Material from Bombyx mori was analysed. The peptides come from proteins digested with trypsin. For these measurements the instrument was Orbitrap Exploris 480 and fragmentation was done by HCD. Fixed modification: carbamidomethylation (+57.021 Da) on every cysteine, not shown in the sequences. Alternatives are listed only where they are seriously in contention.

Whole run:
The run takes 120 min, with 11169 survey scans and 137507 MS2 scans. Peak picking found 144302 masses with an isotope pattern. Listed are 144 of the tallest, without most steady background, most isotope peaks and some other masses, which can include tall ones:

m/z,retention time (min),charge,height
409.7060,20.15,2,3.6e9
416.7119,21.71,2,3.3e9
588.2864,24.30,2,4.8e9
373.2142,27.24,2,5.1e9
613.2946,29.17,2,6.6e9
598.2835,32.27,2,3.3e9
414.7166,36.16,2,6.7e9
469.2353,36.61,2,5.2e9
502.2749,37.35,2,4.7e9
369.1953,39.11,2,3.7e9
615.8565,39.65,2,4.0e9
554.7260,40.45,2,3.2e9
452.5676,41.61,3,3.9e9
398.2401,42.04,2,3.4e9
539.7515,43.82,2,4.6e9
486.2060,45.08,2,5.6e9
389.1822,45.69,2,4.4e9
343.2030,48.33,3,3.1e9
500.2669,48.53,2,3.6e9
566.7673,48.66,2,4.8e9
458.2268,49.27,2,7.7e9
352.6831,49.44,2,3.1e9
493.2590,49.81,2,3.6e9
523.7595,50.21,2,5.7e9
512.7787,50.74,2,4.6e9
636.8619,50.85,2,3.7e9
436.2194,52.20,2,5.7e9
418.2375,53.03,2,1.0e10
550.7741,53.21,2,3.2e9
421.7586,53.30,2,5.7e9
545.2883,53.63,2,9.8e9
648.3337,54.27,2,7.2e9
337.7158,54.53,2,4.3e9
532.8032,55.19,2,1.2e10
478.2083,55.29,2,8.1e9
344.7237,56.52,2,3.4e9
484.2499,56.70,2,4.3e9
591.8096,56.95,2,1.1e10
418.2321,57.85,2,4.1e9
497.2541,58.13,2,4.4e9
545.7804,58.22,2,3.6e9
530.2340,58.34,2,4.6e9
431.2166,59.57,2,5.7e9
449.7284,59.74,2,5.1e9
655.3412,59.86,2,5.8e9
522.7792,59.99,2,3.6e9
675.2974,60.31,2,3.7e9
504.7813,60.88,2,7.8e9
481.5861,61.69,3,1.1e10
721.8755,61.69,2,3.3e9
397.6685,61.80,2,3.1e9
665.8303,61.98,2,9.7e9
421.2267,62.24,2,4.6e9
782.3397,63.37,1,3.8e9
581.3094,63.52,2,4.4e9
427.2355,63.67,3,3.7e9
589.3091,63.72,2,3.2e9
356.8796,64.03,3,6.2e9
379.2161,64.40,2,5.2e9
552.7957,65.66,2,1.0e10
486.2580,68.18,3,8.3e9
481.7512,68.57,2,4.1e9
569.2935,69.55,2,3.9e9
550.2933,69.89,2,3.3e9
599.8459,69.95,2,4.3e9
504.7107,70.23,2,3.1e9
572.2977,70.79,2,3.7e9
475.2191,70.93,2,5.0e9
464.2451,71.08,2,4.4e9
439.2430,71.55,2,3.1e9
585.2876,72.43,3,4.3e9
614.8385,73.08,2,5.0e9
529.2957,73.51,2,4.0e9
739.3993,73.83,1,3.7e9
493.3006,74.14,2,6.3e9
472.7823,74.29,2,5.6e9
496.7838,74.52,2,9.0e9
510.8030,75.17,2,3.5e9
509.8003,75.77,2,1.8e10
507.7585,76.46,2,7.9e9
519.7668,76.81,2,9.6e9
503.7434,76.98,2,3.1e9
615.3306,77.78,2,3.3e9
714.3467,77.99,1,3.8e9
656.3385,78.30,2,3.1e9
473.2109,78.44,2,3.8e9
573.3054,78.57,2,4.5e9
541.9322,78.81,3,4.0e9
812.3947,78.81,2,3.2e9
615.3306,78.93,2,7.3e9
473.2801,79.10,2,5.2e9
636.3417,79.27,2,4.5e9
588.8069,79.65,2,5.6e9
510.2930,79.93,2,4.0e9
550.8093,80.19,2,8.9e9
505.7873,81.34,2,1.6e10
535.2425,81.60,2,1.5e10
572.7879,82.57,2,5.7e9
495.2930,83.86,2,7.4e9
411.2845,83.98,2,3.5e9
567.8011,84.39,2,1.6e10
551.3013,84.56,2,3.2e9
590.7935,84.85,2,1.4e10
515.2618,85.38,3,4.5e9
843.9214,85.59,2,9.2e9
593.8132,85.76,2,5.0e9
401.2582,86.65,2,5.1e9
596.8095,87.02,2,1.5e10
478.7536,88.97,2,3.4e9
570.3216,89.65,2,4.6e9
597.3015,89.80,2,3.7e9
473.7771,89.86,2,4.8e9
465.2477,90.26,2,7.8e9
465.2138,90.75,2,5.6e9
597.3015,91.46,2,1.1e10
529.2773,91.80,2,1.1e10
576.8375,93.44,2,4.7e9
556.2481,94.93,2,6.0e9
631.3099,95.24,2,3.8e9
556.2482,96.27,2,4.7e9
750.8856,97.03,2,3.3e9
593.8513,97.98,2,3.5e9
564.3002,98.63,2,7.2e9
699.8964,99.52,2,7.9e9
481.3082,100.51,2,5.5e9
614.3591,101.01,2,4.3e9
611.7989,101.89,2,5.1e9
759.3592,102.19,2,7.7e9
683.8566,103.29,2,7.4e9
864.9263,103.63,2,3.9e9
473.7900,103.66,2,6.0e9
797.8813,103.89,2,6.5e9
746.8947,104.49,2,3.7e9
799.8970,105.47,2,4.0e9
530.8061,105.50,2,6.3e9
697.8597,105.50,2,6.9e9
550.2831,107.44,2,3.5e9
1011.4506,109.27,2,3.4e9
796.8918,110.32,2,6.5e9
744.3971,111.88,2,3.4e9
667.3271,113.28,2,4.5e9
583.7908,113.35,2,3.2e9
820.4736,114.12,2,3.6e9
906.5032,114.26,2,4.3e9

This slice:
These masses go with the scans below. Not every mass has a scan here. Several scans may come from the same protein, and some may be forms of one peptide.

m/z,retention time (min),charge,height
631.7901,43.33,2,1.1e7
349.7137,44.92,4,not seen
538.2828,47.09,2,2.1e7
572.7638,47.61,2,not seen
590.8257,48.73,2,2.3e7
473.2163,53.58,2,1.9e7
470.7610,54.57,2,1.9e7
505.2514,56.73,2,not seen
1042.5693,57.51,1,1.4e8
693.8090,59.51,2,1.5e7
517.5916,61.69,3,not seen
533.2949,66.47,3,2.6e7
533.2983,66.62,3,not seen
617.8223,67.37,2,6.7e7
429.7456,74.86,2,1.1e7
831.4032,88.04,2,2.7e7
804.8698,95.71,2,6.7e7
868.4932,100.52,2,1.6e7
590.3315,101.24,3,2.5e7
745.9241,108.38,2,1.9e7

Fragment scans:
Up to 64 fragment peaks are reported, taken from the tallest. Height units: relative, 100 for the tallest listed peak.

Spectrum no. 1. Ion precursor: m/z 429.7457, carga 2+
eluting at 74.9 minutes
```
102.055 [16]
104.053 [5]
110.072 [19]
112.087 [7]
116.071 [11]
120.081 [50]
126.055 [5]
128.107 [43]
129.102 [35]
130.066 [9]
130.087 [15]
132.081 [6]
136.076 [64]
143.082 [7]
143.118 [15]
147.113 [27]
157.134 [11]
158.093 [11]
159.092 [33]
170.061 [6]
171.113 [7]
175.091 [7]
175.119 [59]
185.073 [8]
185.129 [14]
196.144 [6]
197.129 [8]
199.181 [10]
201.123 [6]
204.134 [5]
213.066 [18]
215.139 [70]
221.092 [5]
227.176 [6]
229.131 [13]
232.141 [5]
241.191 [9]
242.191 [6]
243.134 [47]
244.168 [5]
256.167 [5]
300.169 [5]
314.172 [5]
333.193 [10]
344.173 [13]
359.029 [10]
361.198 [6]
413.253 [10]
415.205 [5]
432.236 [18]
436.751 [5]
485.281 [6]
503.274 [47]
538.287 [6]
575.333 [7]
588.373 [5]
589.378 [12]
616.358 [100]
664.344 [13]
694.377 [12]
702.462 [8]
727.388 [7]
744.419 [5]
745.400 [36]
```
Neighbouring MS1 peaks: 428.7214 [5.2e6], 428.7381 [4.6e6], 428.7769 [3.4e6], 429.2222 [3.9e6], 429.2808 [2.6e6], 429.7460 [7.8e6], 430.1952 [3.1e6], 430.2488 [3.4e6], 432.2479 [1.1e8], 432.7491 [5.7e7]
Peak annotations: 175.119 is y1, 361.198 is y2, 432.236 is y3, 503.274 is y4, 616.358 is y5, 745.400 is y6, 243.134 is b2, 158.093 is y1-NH3, 344.173 is y2-NH3, 415.205 is y3-NH3, 300.169 is y5-NH3^2, 727.388 is y6-H2O, 215.139 is a2, 143.082 is AA internal, 157.134 is LA-CO internal, 185.129 is LA internal, 256.167 is LAA internal, 314.172 is ELA internal, 102.055 is imm(E), 112.087 is imm(R-NH3), 159.092 is imm(W)
Possible sequences:
1) LELAAWR, 98%
From: Peroxidase (A0A8R2GCZ5)

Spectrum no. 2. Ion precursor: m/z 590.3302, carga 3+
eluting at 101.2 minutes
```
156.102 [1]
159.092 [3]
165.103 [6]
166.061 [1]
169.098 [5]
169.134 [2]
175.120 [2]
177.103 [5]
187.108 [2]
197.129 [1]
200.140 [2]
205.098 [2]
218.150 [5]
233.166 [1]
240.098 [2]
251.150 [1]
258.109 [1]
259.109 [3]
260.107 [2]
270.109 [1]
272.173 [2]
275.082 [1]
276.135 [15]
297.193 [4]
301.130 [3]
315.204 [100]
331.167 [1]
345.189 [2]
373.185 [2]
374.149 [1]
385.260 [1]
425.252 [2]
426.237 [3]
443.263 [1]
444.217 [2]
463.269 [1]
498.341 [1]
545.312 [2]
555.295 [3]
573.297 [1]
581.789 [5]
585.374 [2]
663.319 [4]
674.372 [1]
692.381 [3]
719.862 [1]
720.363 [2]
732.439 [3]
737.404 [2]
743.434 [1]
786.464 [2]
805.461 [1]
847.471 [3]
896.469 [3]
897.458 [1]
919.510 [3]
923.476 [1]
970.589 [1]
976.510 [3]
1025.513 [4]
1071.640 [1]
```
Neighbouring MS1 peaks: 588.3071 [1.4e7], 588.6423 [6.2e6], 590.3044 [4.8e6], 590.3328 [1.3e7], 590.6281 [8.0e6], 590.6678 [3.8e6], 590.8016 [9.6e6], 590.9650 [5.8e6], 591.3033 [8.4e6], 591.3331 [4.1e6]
Peak annotations: 175.120 is y1, 786.464 is y6, 970.589 is y8, 1071.640 is y9, 805.461 is y14^2, 270.109 is b3-H2O
Possible sequences:
1) ASEQPALTAIHTIFLR picked at isotope +1, 70%
From: Peroxidase (A0A8R2GCZ5), if the peptide is right

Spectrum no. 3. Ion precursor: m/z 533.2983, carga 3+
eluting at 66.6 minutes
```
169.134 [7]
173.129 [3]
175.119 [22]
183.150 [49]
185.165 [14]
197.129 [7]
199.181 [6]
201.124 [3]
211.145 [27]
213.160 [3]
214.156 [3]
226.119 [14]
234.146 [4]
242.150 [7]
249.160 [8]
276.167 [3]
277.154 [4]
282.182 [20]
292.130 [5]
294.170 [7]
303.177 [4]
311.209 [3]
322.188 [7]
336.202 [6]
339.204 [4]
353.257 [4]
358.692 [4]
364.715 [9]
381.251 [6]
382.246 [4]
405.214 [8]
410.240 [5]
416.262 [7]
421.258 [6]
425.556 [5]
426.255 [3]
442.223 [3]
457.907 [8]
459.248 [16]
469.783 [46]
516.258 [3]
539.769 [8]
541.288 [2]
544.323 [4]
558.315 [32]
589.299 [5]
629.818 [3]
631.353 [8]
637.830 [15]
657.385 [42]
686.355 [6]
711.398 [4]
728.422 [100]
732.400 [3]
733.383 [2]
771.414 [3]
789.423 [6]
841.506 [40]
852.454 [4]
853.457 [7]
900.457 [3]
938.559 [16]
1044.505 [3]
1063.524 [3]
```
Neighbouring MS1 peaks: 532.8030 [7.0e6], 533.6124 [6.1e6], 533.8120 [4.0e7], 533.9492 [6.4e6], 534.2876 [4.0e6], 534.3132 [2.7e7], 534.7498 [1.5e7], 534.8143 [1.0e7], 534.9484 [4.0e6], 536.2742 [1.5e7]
Peak annotations: 175.119 is y1, 336.202 is y6^2, 539.769 is y9^2, 589.299 is y10^2, 637.830 is y11^2, 425.556 is y11^3, 686.355 is y12^2, 457.907 is y12^3, 199.181 is a2
Possible sequences:
1) LLPPVYEDGVSRPR, 90%
From: Peroxidase (A0A8R2GCZ5)

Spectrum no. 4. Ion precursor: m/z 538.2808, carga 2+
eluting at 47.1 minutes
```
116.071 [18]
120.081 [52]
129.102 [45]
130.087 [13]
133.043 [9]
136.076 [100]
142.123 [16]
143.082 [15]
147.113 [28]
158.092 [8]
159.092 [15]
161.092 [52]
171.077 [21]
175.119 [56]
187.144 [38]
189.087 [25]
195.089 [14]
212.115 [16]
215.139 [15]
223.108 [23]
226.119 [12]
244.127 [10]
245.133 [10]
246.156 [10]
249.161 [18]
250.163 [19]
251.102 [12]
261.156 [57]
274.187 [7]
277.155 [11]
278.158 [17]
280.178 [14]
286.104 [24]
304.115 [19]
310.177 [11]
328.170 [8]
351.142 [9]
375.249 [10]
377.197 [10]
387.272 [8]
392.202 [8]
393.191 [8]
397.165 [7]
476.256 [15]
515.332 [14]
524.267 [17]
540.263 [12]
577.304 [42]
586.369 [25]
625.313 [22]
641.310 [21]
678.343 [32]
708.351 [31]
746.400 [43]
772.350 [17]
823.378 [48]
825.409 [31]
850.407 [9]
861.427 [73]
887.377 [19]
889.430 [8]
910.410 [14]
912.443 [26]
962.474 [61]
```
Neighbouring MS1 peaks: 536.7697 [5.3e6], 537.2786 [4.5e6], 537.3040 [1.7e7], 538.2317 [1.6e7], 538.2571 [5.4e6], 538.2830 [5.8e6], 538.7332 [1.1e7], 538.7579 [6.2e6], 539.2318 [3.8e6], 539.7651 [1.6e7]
Peak annotations: 175.119 is y1, 274.187 is y2, 387.272 is y3, 515.332 is y4, 586.369 is y5, 746.400 is y6, 861.427 is y7, 962.474 is y8, 215.139 is b2, 158.092 is y1-NH3, 187.144 is a2, 133.043 is imm(C(cam))
Possible sequences:
1) ITDCAQLVR, 99%
From: Peroxidase (A0A8R2GCZ5)
Further peaks fit a co-eluting peptide: TSDMTFM[Oxidation]AR/2 at m/z 538.23, with 189.087 is b2, 246.156 is y2, 304.115 is b3, 393.191 is y3, 540.263 is y4, 641.310 is y5, 772.350 is y6, 887.377 is y7

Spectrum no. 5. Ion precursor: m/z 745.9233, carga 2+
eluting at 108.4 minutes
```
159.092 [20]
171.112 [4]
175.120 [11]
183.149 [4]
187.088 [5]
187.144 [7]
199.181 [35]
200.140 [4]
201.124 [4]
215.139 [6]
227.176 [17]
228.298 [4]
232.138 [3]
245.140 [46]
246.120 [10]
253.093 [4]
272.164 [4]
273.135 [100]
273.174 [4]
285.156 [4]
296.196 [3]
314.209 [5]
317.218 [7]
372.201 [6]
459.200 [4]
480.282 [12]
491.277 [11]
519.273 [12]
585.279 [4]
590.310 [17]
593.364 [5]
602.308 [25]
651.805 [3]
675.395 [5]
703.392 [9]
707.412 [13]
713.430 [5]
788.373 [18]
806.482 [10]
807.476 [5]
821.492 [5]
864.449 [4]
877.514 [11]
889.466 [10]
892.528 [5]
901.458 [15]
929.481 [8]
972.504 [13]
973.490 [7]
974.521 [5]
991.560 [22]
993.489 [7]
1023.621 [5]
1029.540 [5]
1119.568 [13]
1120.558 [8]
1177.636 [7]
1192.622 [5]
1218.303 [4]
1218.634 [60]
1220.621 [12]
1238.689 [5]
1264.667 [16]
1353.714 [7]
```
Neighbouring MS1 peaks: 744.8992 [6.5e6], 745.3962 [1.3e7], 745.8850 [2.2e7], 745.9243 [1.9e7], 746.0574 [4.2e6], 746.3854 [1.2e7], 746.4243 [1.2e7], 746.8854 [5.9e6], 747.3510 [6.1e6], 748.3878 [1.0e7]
Peak annotations: 317.218 is y3, 480.282 is y4, 593.364 is y5, 707.412 is y6, 806.482 is y7, 877.514 is y8, 991.560 is y9, 1177.636 is y10, 1264.667 is y11, 227.176 is b2, 314.209 is b3, 974.521 is y9-NH3, 296.196 is b3-H2O, 199.181 is a2, 285.156 is NAV internal, 459.200 is SWNA internal, 159.092 is imm(W)
Possible sequences:
1) LLSWNAVNLYGLK, 99%
From: Peroxidase (A0A8R2GCZ5)

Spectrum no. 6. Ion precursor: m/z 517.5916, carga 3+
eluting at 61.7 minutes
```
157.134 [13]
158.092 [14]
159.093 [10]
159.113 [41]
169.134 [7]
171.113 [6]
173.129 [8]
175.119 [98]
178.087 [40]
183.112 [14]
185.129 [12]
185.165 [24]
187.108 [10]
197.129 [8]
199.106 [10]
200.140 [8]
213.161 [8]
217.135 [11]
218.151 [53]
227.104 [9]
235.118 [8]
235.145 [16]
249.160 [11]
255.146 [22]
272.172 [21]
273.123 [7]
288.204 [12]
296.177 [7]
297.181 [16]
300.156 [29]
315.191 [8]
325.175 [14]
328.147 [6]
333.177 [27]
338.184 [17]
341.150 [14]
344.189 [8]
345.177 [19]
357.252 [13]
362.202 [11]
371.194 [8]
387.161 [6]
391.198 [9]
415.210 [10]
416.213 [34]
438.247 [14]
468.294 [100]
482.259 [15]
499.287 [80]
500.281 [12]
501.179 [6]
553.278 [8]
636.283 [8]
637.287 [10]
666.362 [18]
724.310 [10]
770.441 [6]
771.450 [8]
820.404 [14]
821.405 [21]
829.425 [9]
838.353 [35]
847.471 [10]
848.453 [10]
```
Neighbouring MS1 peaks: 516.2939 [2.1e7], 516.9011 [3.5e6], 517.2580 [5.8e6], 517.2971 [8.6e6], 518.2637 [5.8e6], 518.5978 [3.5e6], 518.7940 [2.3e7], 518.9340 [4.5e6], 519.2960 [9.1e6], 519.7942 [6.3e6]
Peak annotations: 175.119 is y1, 272.172 is y2, 468.294 is y4, 338.184 is b3, 724.310 is b6, 838.353 is b7, 158.092 is y1-NH3, 255.146 is y2-NH3, 183.112 is b2-H2O, 173.129 is a2, 501.179 is PECN internal
Possible sequences:
1) TVHPECNPFPVPR picked at isotope +1, 99%
From: Peroxidase (A0A8R2GCZ5)

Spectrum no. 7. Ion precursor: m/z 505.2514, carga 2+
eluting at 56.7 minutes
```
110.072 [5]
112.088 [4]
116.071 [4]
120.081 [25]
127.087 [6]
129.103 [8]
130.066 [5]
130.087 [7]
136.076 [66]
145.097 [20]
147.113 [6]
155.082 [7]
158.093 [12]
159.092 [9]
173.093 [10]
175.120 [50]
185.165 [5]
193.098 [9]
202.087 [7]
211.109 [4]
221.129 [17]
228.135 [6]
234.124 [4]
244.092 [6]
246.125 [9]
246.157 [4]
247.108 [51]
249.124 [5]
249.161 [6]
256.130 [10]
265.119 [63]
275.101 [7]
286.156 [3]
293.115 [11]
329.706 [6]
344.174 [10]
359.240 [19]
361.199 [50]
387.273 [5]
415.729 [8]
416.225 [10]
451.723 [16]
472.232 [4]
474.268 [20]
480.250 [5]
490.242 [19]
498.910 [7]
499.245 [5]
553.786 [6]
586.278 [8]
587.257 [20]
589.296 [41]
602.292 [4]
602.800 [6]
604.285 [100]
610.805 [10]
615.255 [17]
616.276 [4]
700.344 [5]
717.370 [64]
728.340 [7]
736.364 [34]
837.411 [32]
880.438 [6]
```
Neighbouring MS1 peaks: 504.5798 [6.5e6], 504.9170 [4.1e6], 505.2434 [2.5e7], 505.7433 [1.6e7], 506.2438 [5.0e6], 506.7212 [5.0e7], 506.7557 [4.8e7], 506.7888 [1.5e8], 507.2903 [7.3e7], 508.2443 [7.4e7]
Peak annotations: 175.120 is y1, 246.157 is y2, 359.240 is y3, 474.268 is y4, 589.296 is y5, 736.364 is y6, 837.411 is y7, 173.093 is b2, 158.093 is y1-NH3, 155.082 is b2-H2O, 256.130 is b3-H2O, 145.097 is a2, 112.088 is imm(R-NH3), 120.081 is imm(F)
Possible sequences:
1) ATTFDDLAR, 99%
From: Peroxidase (A0A8R2GCZ5)

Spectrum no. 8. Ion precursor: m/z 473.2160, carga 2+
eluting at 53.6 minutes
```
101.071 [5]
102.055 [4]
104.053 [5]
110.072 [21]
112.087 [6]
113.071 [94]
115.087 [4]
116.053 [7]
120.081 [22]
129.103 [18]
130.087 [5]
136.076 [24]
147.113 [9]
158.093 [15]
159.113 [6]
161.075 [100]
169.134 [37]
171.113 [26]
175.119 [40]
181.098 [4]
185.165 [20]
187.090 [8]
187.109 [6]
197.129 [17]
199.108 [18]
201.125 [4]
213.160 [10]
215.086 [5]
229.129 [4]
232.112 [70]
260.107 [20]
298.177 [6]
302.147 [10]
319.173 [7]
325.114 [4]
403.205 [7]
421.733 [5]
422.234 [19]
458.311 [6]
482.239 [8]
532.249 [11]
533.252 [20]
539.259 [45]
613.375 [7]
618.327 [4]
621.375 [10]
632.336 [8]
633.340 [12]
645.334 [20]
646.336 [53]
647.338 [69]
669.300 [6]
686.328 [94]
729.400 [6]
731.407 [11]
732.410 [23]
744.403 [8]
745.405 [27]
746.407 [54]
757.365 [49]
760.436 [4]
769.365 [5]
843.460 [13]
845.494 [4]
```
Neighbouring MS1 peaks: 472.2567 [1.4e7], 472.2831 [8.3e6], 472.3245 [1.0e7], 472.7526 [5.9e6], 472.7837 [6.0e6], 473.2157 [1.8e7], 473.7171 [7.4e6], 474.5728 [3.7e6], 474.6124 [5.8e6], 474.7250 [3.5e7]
Peak annotations: -
Possible sequences: none found

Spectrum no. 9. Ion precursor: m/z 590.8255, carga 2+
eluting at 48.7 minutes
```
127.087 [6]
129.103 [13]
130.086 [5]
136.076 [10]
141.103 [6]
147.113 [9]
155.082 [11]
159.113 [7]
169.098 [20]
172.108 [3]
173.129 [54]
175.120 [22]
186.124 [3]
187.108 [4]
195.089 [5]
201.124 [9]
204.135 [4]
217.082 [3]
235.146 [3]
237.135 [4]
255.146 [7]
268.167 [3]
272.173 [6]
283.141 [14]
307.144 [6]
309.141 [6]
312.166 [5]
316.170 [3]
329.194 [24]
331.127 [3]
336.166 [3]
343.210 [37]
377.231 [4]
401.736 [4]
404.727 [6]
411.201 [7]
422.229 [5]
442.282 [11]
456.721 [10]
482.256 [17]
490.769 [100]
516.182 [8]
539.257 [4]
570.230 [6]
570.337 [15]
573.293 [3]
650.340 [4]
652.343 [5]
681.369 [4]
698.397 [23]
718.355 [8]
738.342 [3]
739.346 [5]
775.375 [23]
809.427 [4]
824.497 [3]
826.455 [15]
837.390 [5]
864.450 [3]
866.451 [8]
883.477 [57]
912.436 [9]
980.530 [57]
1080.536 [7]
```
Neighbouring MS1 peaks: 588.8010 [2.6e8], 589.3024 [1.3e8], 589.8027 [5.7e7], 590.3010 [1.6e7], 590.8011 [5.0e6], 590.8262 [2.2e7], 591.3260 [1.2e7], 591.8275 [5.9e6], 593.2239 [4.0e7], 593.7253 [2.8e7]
Peak annotations: 175.120 is y1, 272.173 is y2, 329.194 is y3, 442.282 is y4, 570.337 is y5, 698.397 is y6, 826.455 is y7, 883.477 is y8, 980.530 is y9, 490.769 is y9^2, 201.124 is b2, 255.146 is y2-NH3, 312.166 is y3-NH3, 681.369 is y6-NH3, 809.427 is y7-NH3, 866.451 is y8-NH3, 482.256 is y9-NH3^2, 173.129 is a2, 127.087 is PG-CO internal, 155.082 is PG internal, 268.167 is LPG internal, 283.141 is PGQ internal, 411.201 is PGQQ internal, 539.257 is PGQQQ internal, 652.343 is PGQQQL internal
Possible sequences:
1) SLPGQQQLGPR, 99%
From: Peroxidase (A0A8R2GCZ5)

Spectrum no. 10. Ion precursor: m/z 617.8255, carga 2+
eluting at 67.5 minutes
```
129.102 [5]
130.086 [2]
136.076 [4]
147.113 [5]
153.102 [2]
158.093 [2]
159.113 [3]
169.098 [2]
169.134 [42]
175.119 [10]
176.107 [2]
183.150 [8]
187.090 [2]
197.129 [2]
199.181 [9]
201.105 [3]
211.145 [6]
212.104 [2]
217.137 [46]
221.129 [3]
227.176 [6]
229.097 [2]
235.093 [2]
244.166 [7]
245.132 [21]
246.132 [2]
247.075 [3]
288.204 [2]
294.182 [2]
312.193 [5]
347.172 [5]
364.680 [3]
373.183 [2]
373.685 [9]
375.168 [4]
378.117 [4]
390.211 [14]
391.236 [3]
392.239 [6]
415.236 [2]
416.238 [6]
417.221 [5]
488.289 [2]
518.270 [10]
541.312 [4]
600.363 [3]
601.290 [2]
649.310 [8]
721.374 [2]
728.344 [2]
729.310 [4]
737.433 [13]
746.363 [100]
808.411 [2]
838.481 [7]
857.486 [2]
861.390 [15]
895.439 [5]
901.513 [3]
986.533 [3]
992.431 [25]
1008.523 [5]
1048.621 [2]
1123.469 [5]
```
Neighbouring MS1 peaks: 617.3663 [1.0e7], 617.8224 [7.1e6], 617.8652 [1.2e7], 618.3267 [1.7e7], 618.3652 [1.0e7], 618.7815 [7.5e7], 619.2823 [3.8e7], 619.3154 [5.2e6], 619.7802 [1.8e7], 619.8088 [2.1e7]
Peak annotations: 175.119 is y1, 288.204 is y2, 488.289 is y4, 857.486 is y7, 986.533 is y8, 158.093 is y1-NH3, 221.129 is a2
Possible sequences:
1) FTEQQLAEIR, 60%
From: Peroxidase (A0A8R2GCZ5), if the peptide is right
Further peaks fit a co-eluting peptide: LMMDPMTGANR/2 at m/z 618.78, with 245.132 is b2, 417.221 is y4, 518.270 is y5, 649.310 is y6, 746.363 is y7, 861.390 is y8, 992.431 is y9, 1123.469 is y10

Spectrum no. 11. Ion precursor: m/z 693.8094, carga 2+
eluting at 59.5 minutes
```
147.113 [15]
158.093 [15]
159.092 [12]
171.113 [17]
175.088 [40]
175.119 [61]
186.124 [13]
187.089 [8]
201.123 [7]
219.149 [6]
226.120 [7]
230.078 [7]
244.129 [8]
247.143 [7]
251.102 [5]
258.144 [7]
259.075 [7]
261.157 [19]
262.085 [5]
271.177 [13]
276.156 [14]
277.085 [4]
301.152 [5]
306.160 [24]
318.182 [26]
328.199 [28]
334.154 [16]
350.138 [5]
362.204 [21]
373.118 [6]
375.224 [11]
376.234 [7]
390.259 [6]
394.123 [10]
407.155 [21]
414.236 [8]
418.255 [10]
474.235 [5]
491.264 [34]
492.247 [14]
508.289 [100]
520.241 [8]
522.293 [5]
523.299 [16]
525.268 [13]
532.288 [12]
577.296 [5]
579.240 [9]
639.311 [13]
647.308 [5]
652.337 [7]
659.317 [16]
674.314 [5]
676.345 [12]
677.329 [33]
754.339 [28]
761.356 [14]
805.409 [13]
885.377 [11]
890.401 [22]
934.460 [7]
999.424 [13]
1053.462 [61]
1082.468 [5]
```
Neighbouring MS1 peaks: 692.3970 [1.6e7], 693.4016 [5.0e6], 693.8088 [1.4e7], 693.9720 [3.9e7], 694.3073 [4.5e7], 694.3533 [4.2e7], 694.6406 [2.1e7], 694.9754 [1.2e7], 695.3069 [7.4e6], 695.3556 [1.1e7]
Peak annotations: 175.119 is y1, 532.288 is y5, 647.308 is y6, 761.356 is y7, 890.401 is y8, 1053.462 is y9, 334.154 is b2, 158.093 is y1-NH3, 306.160 is a2, 226.120 is TAA-H2O internal, 244.129 is TAA internal, 407.155 is YEN internal, 159.092 is imm(W)
Possible sequences:
1) FWYENDNTAAR, 99%
From: Peroxidase (A0A8R2GCZ5)
Further peaks fit a co-eluting peptide: IGKDYDIEM[Oxidation]NMDNYTNK/3 at m/z 693.97, with 147.113 is y1, 171.113 is b2, 261.157 is y2, 362.204 is y3, 414.236 is b4, 525.268 is y4, 577.296 is b5, 639.311 is y5, 754.339 is y6, 805.409 is b7, 885.377 is y7, 934.460 is b8, 999.424 is y8

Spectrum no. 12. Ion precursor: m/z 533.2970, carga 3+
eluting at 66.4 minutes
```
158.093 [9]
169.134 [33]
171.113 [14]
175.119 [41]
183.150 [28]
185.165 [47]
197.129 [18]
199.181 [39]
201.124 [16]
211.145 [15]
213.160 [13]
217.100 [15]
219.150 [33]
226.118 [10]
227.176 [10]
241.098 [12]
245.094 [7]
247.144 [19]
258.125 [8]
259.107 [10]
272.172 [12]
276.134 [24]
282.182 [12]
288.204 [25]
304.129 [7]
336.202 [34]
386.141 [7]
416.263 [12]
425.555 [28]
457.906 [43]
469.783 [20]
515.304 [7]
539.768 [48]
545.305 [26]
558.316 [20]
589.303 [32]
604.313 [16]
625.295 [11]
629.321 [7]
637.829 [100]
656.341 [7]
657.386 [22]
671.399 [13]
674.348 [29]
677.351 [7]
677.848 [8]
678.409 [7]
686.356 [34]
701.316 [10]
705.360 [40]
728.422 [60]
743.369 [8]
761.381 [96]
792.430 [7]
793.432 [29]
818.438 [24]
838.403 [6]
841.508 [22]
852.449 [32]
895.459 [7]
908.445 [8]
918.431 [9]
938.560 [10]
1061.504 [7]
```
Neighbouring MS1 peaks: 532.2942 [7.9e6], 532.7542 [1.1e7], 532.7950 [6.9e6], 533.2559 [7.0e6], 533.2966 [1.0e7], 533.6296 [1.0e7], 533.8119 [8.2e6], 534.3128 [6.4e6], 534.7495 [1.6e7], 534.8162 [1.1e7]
The same precursor as scan 3 and at about the same time. Recurring here: that scan's y1, y6^2, y9^2, y10^2, y11^2, y11^3, y12^2 and y12^3.
Peak annotations: 175.119 is y1, 272.172 is y2, 515.304 is y4, 671.399 is y6, 336.202 is y6^2, 539.768 is y9^2, 589.303 is y10^2, 637.829 is y11^2, 425.555 is y11^3, 686.356 is y12^2, 457.906 is y12^3, 227.176 is b2, 158.093 is y1-NH3, 1061.504 is y9-NH3, 629.321 is y11-NH3^2, 677.351 is y12-H2O^2, 677.848 is y12-NH3^2, 199.181 is a2, 701.316 is PPVYED internal
Possible sequences:
1) LLPPVYEDGVSRPR, 99%
From: Peroxidase (A0A8R2GCZ5)

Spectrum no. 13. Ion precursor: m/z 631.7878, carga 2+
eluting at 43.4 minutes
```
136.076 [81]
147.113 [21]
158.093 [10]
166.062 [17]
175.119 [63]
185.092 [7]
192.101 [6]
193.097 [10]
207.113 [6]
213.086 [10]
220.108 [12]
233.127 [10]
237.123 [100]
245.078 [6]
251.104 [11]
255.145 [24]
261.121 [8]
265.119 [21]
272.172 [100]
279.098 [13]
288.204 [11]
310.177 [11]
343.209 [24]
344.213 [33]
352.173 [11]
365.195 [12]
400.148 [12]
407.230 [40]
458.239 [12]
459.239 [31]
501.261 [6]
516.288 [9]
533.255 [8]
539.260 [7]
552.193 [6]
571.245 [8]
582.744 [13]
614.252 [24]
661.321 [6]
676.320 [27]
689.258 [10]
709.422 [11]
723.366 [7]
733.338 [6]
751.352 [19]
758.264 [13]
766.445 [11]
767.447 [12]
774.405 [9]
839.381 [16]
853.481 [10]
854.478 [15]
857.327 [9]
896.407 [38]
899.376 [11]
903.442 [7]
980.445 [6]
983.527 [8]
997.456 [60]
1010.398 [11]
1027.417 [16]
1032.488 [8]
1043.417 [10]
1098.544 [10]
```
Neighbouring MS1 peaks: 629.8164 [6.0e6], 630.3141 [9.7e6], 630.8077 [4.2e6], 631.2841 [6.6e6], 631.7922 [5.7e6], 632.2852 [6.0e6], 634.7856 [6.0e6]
Peak annotations: 175.119 is y1, 288.204 is y2, 516.288 is y4, 676.320 is y5, 839.381 is y6, 896.407 is y7, 997.456 is y8, 265.119 is b2, 158.093 is y1-NH3, 237.123 is a2, 552.193 is YCNN internal, 136.076 is imm(Y)
Possible sequences:
1) TYTGYCNNLR picked at isotope +1, 99%
From: Peroxidase (A0A8R2GCZ5)

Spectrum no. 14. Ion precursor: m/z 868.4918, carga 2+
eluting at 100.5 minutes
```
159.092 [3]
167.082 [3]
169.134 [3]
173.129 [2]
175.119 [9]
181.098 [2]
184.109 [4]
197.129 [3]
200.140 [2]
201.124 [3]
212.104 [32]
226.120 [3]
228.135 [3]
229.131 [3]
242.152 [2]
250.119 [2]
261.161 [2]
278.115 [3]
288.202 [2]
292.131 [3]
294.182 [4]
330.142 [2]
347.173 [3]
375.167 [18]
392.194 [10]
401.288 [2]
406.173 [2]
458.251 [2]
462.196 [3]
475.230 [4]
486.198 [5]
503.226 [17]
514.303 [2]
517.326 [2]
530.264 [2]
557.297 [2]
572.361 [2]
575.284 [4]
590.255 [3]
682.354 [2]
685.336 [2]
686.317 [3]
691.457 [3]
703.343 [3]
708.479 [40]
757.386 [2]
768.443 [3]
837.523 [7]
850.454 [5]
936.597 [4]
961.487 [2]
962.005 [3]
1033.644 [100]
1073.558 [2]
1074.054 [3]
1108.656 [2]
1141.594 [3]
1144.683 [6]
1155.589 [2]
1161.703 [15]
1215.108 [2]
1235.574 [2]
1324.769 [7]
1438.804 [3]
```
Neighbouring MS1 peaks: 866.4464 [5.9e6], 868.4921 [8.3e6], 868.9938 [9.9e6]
Peak annotations: 175.119 is y1, 288.202 is y2, 401.288 is y3, 708.479 is y6, 837.523 is y7, 936.597 is y8, 1033.644 is y9, 517.326 is y9^2, 1161.703 is y10, 1324.769 is y11, 1438.804 is y12, 768.443 is y13^2, 201.124 is b2, 575.284 is b5, 703.343 is b6, 691.457 is y6-NH3, 1144.683 is y10-NH3, 685.336 is b6-H2O, 686.317 is b6-NH3, 173.129 is a2, 169.134 is PV-CO internal, 184.109 is PN-CO internal, 197.129 is PV internal, 212.104 is PN internal, 226.120 is QP internal, 250.119 is NY-CO internal, 278.115 is NY internal, 292.131 is YQ internal, 375.167 is PNY internal, 406.173 is NYQ internal, 462.196 is SPNY internal, 503.226 is PNYQ internal
Possible sequences:
1) LSPNYQPVEPPILLR, 99%
From: Peroxidase (A0A8R2GCZ5)

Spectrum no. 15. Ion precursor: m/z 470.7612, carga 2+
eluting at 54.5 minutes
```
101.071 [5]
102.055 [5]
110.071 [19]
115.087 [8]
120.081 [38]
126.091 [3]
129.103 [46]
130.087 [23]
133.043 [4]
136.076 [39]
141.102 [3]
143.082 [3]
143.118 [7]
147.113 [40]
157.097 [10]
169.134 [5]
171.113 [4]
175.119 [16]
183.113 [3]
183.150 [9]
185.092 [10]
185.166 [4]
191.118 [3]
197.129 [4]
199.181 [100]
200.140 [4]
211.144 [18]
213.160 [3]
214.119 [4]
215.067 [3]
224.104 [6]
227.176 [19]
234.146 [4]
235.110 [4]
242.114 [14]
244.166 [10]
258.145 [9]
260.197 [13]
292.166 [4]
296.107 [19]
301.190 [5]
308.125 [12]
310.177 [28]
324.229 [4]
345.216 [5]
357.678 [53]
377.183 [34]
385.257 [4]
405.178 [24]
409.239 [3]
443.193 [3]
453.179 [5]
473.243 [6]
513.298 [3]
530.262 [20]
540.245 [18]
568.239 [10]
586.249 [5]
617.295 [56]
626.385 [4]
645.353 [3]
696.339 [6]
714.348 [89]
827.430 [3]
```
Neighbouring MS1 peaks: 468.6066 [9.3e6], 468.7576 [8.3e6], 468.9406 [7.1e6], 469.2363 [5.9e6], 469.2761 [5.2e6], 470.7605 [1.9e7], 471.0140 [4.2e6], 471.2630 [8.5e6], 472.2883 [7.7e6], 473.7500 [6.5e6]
Peak annotations: 147.113 is y1, 310.177 is y2, 473.243 is y3, 530.262 is y4, 617.295 is y5, 714.348 is y6, 357.678 is y6^2, 827.430 is y7, 227.176 is b2, 324.229 is b3, 129.103 is y1-H2O, 130.087 is y1-NH3, 292.166 is y2-H2O, 696.339 is y6-H2O, 199.181 is a2, 157.097 is PS-CO internal, 183.150 is LP-CO internal, 185.092 is PS internal, 211.144 is LP internal, 224.104 is PSG-H2O internal, 242.114 is PSG internal, 308.125 is SGY internal, 405.178 is PSGY internal, 568.239 is PSGYY internal, 136.076 is imm(Y)
Possible sequences:
1) LLPSGYYK, 99%
From: Peroxidase (A0A8R2GCZ5)

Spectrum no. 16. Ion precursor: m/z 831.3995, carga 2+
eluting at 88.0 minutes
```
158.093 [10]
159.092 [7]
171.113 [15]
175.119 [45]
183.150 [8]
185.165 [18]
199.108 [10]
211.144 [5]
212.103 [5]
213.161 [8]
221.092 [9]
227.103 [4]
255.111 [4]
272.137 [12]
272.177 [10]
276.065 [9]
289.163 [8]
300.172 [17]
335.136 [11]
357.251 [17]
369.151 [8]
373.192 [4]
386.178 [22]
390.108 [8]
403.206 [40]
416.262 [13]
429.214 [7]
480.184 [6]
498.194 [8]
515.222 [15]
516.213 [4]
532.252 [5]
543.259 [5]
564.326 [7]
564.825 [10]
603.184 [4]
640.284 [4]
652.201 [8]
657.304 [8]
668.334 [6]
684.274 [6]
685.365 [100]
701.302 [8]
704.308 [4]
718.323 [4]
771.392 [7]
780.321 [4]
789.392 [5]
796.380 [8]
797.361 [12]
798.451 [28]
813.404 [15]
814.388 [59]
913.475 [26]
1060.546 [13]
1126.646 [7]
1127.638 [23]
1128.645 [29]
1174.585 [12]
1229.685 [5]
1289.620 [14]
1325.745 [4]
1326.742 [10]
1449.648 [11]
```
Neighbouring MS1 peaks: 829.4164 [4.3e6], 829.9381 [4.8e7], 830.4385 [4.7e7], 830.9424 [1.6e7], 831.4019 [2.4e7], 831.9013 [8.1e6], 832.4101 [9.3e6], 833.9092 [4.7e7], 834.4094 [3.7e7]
Peak annotations: 175.119 is y1, 416.262 is y3, 685.365 is y6, 798.451 is y7, 913.475 is y8, 1060.546 is y9, 1174.585 is y10, 1289.620 is y11, 1449.648 is y12, 213.161 is b2, 373.192 is b3, 158.093 is y1-NH3, 668.334 is y6-NH3, 185.165 is a2, 390.108 is CDN internal
Possible sequences:
1) VLCDNFDIPGDIQR, 99%
From: Peroxidase (A0A8R2GCZ5)

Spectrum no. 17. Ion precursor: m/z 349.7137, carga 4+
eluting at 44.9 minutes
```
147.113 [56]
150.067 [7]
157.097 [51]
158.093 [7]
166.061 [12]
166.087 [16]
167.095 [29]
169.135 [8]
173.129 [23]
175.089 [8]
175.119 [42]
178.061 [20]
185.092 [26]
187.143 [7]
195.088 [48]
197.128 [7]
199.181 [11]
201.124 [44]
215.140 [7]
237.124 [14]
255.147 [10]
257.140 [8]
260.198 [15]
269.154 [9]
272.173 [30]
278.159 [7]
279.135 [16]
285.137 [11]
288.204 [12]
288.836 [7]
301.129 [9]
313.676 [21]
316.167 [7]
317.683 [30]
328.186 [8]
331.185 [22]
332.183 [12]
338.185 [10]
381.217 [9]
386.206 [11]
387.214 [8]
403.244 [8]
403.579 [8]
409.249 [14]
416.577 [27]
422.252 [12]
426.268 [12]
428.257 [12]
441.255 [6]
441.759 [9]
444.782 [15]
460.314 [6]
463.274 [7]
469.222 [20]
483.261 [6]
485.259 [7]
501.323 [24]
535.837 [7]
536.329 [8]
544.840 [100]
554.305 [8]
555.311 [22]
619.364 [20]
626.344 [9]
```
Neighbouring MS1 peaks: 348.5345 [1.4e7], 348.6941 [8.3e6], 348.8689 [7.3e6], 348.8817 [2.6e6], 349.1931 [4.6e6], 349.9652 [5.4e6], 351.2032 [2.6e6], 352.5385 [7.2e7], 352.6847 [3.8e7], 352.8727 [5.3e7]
Peak annotations: 175.119 is y1, 272.173 is y2, 619.364 is y5, 444.782 is y7^2, 501.323 is y8^2, 544.840 is y9^2, 409.249 is y10^3, 428.257 is y11^3, 158.093 is y1-NH3, 255.147 is y2-NH3, 535.837 is y9-H2O^2, 536.329 is y9-NH3^2, 338.185 is HSL internal
Possible sequences:
1) IGHSLLRPHLPR, 99%
From: Peroxidase (A0A8R2GCZ5)

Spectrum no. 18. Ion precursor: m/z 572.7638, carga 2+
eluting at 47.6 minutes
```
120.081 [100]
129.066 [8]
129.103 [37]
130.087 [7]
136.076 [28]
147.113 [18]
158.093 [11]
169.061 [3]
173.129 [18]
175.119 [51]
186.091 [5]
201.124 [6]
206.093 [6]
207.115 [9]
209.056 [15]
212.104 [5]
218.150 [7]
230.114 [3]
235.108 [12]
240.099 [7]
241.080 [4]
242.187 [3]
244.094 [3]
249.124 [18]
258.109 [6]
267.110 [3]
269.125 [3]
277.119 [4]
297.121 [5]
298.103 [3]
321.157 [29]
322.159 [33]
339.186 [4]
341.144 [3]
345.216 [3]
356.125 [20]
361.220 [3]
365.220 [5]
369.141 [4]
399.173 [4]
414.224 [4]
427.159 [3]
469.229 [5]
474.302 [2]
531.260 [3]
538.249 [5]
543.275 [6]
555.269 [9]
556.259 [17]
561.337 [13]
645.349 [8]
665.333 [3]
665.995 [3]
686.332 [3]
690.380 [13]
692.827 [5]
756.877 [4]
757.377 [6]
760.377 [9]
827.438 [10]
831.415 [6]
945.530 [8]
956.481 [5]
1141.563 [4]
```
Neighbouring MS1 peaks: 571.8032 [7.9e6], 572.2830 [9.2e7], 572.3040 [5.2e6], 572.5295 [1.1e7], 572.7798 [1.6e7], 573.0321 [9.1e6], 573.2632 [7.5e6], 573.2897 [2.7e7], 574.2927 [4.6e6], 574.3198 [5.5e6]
Peak annotations: -
Possible sequences: not identified

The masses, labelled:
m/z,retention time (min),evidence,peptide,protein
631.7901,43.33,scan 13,TYTGYCNNLR picked at isotope +1,Peroxidase (A0A8R2GCZ5)
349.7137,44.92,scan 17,IGHSLLRPHLPR,Peroxidase (A0A8R2GCZ5)
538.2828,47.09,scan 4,ITDCAQLVR,Peroxidase (A0A8R2GCZ5)
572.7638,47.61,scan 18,unlabelled,-
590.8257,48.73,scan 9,SLPGQQQLGPR,Peroxidase (A0A8R2GCZ5)
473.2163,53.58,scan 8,unlabelled,-
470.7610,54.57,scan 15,LLPSGYYK,Peroxidase (A0A8R2GCZ5)
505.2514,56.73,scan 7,ATTFDDLAR,Peroxidase (A0A8R2GCZ5)
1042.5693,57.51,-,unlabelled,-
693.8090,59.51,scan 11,FWYENDNTAAR,Peroxidase (A0A8R2GCZ5)
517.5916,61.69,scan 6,TVHPECNPFPVPR picked at isotope +1,Peroxidase (A0A8R2GCZ5)
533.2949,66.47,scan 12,LLPPVYEDGVSRPR,Peroxidase (A0A8R2GCZ5)
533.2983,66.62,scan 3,LLPPVYEDGVSRPR,Peroxidase (A0A8R2GCZ5)
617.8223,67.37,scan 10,FTEQQLAEIR (uncertain),"Peroxidase (A0A8R2GCZ5), if the peptide is right"
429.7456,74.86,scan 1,LELAAWR,Peroxidase (A0A8R2GCZ5)
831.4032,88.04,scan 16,VLCDNFDIPGDIQR,Peroxidase (A0A8R2GCZ5)
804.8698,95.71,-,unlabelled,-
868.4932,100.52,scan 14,LSPNYQPVEPPILLR,Peroxidase (A0A8R2GCZ5)
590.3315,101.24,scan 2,ASEQPALTAIHTIFLR picked at isotope +1 (uncertain),"Peroxidase (A0A8R2GCZ5), if the peptide is right"
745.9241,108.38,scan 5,LLSWNAVNLYGLK,Peroxidase (A0A8R2GCZ5)

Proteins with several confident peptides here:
- Scans 1, 3, 4, 5, 6, 7, 9, 11, 12, 13, 14, 15, 16 and 17: 13 peptides of Peroxidase (A0A8R2GCZ5). These scans cover residues 528-534, 682-691, 705-718, 787-799, 822-832, 962-982, 1003-1029, 1113-1121, 1179-1189, 1206-1219 and 1289-1297 of its 1344 residues. Scans 2 and 10 may belong here too.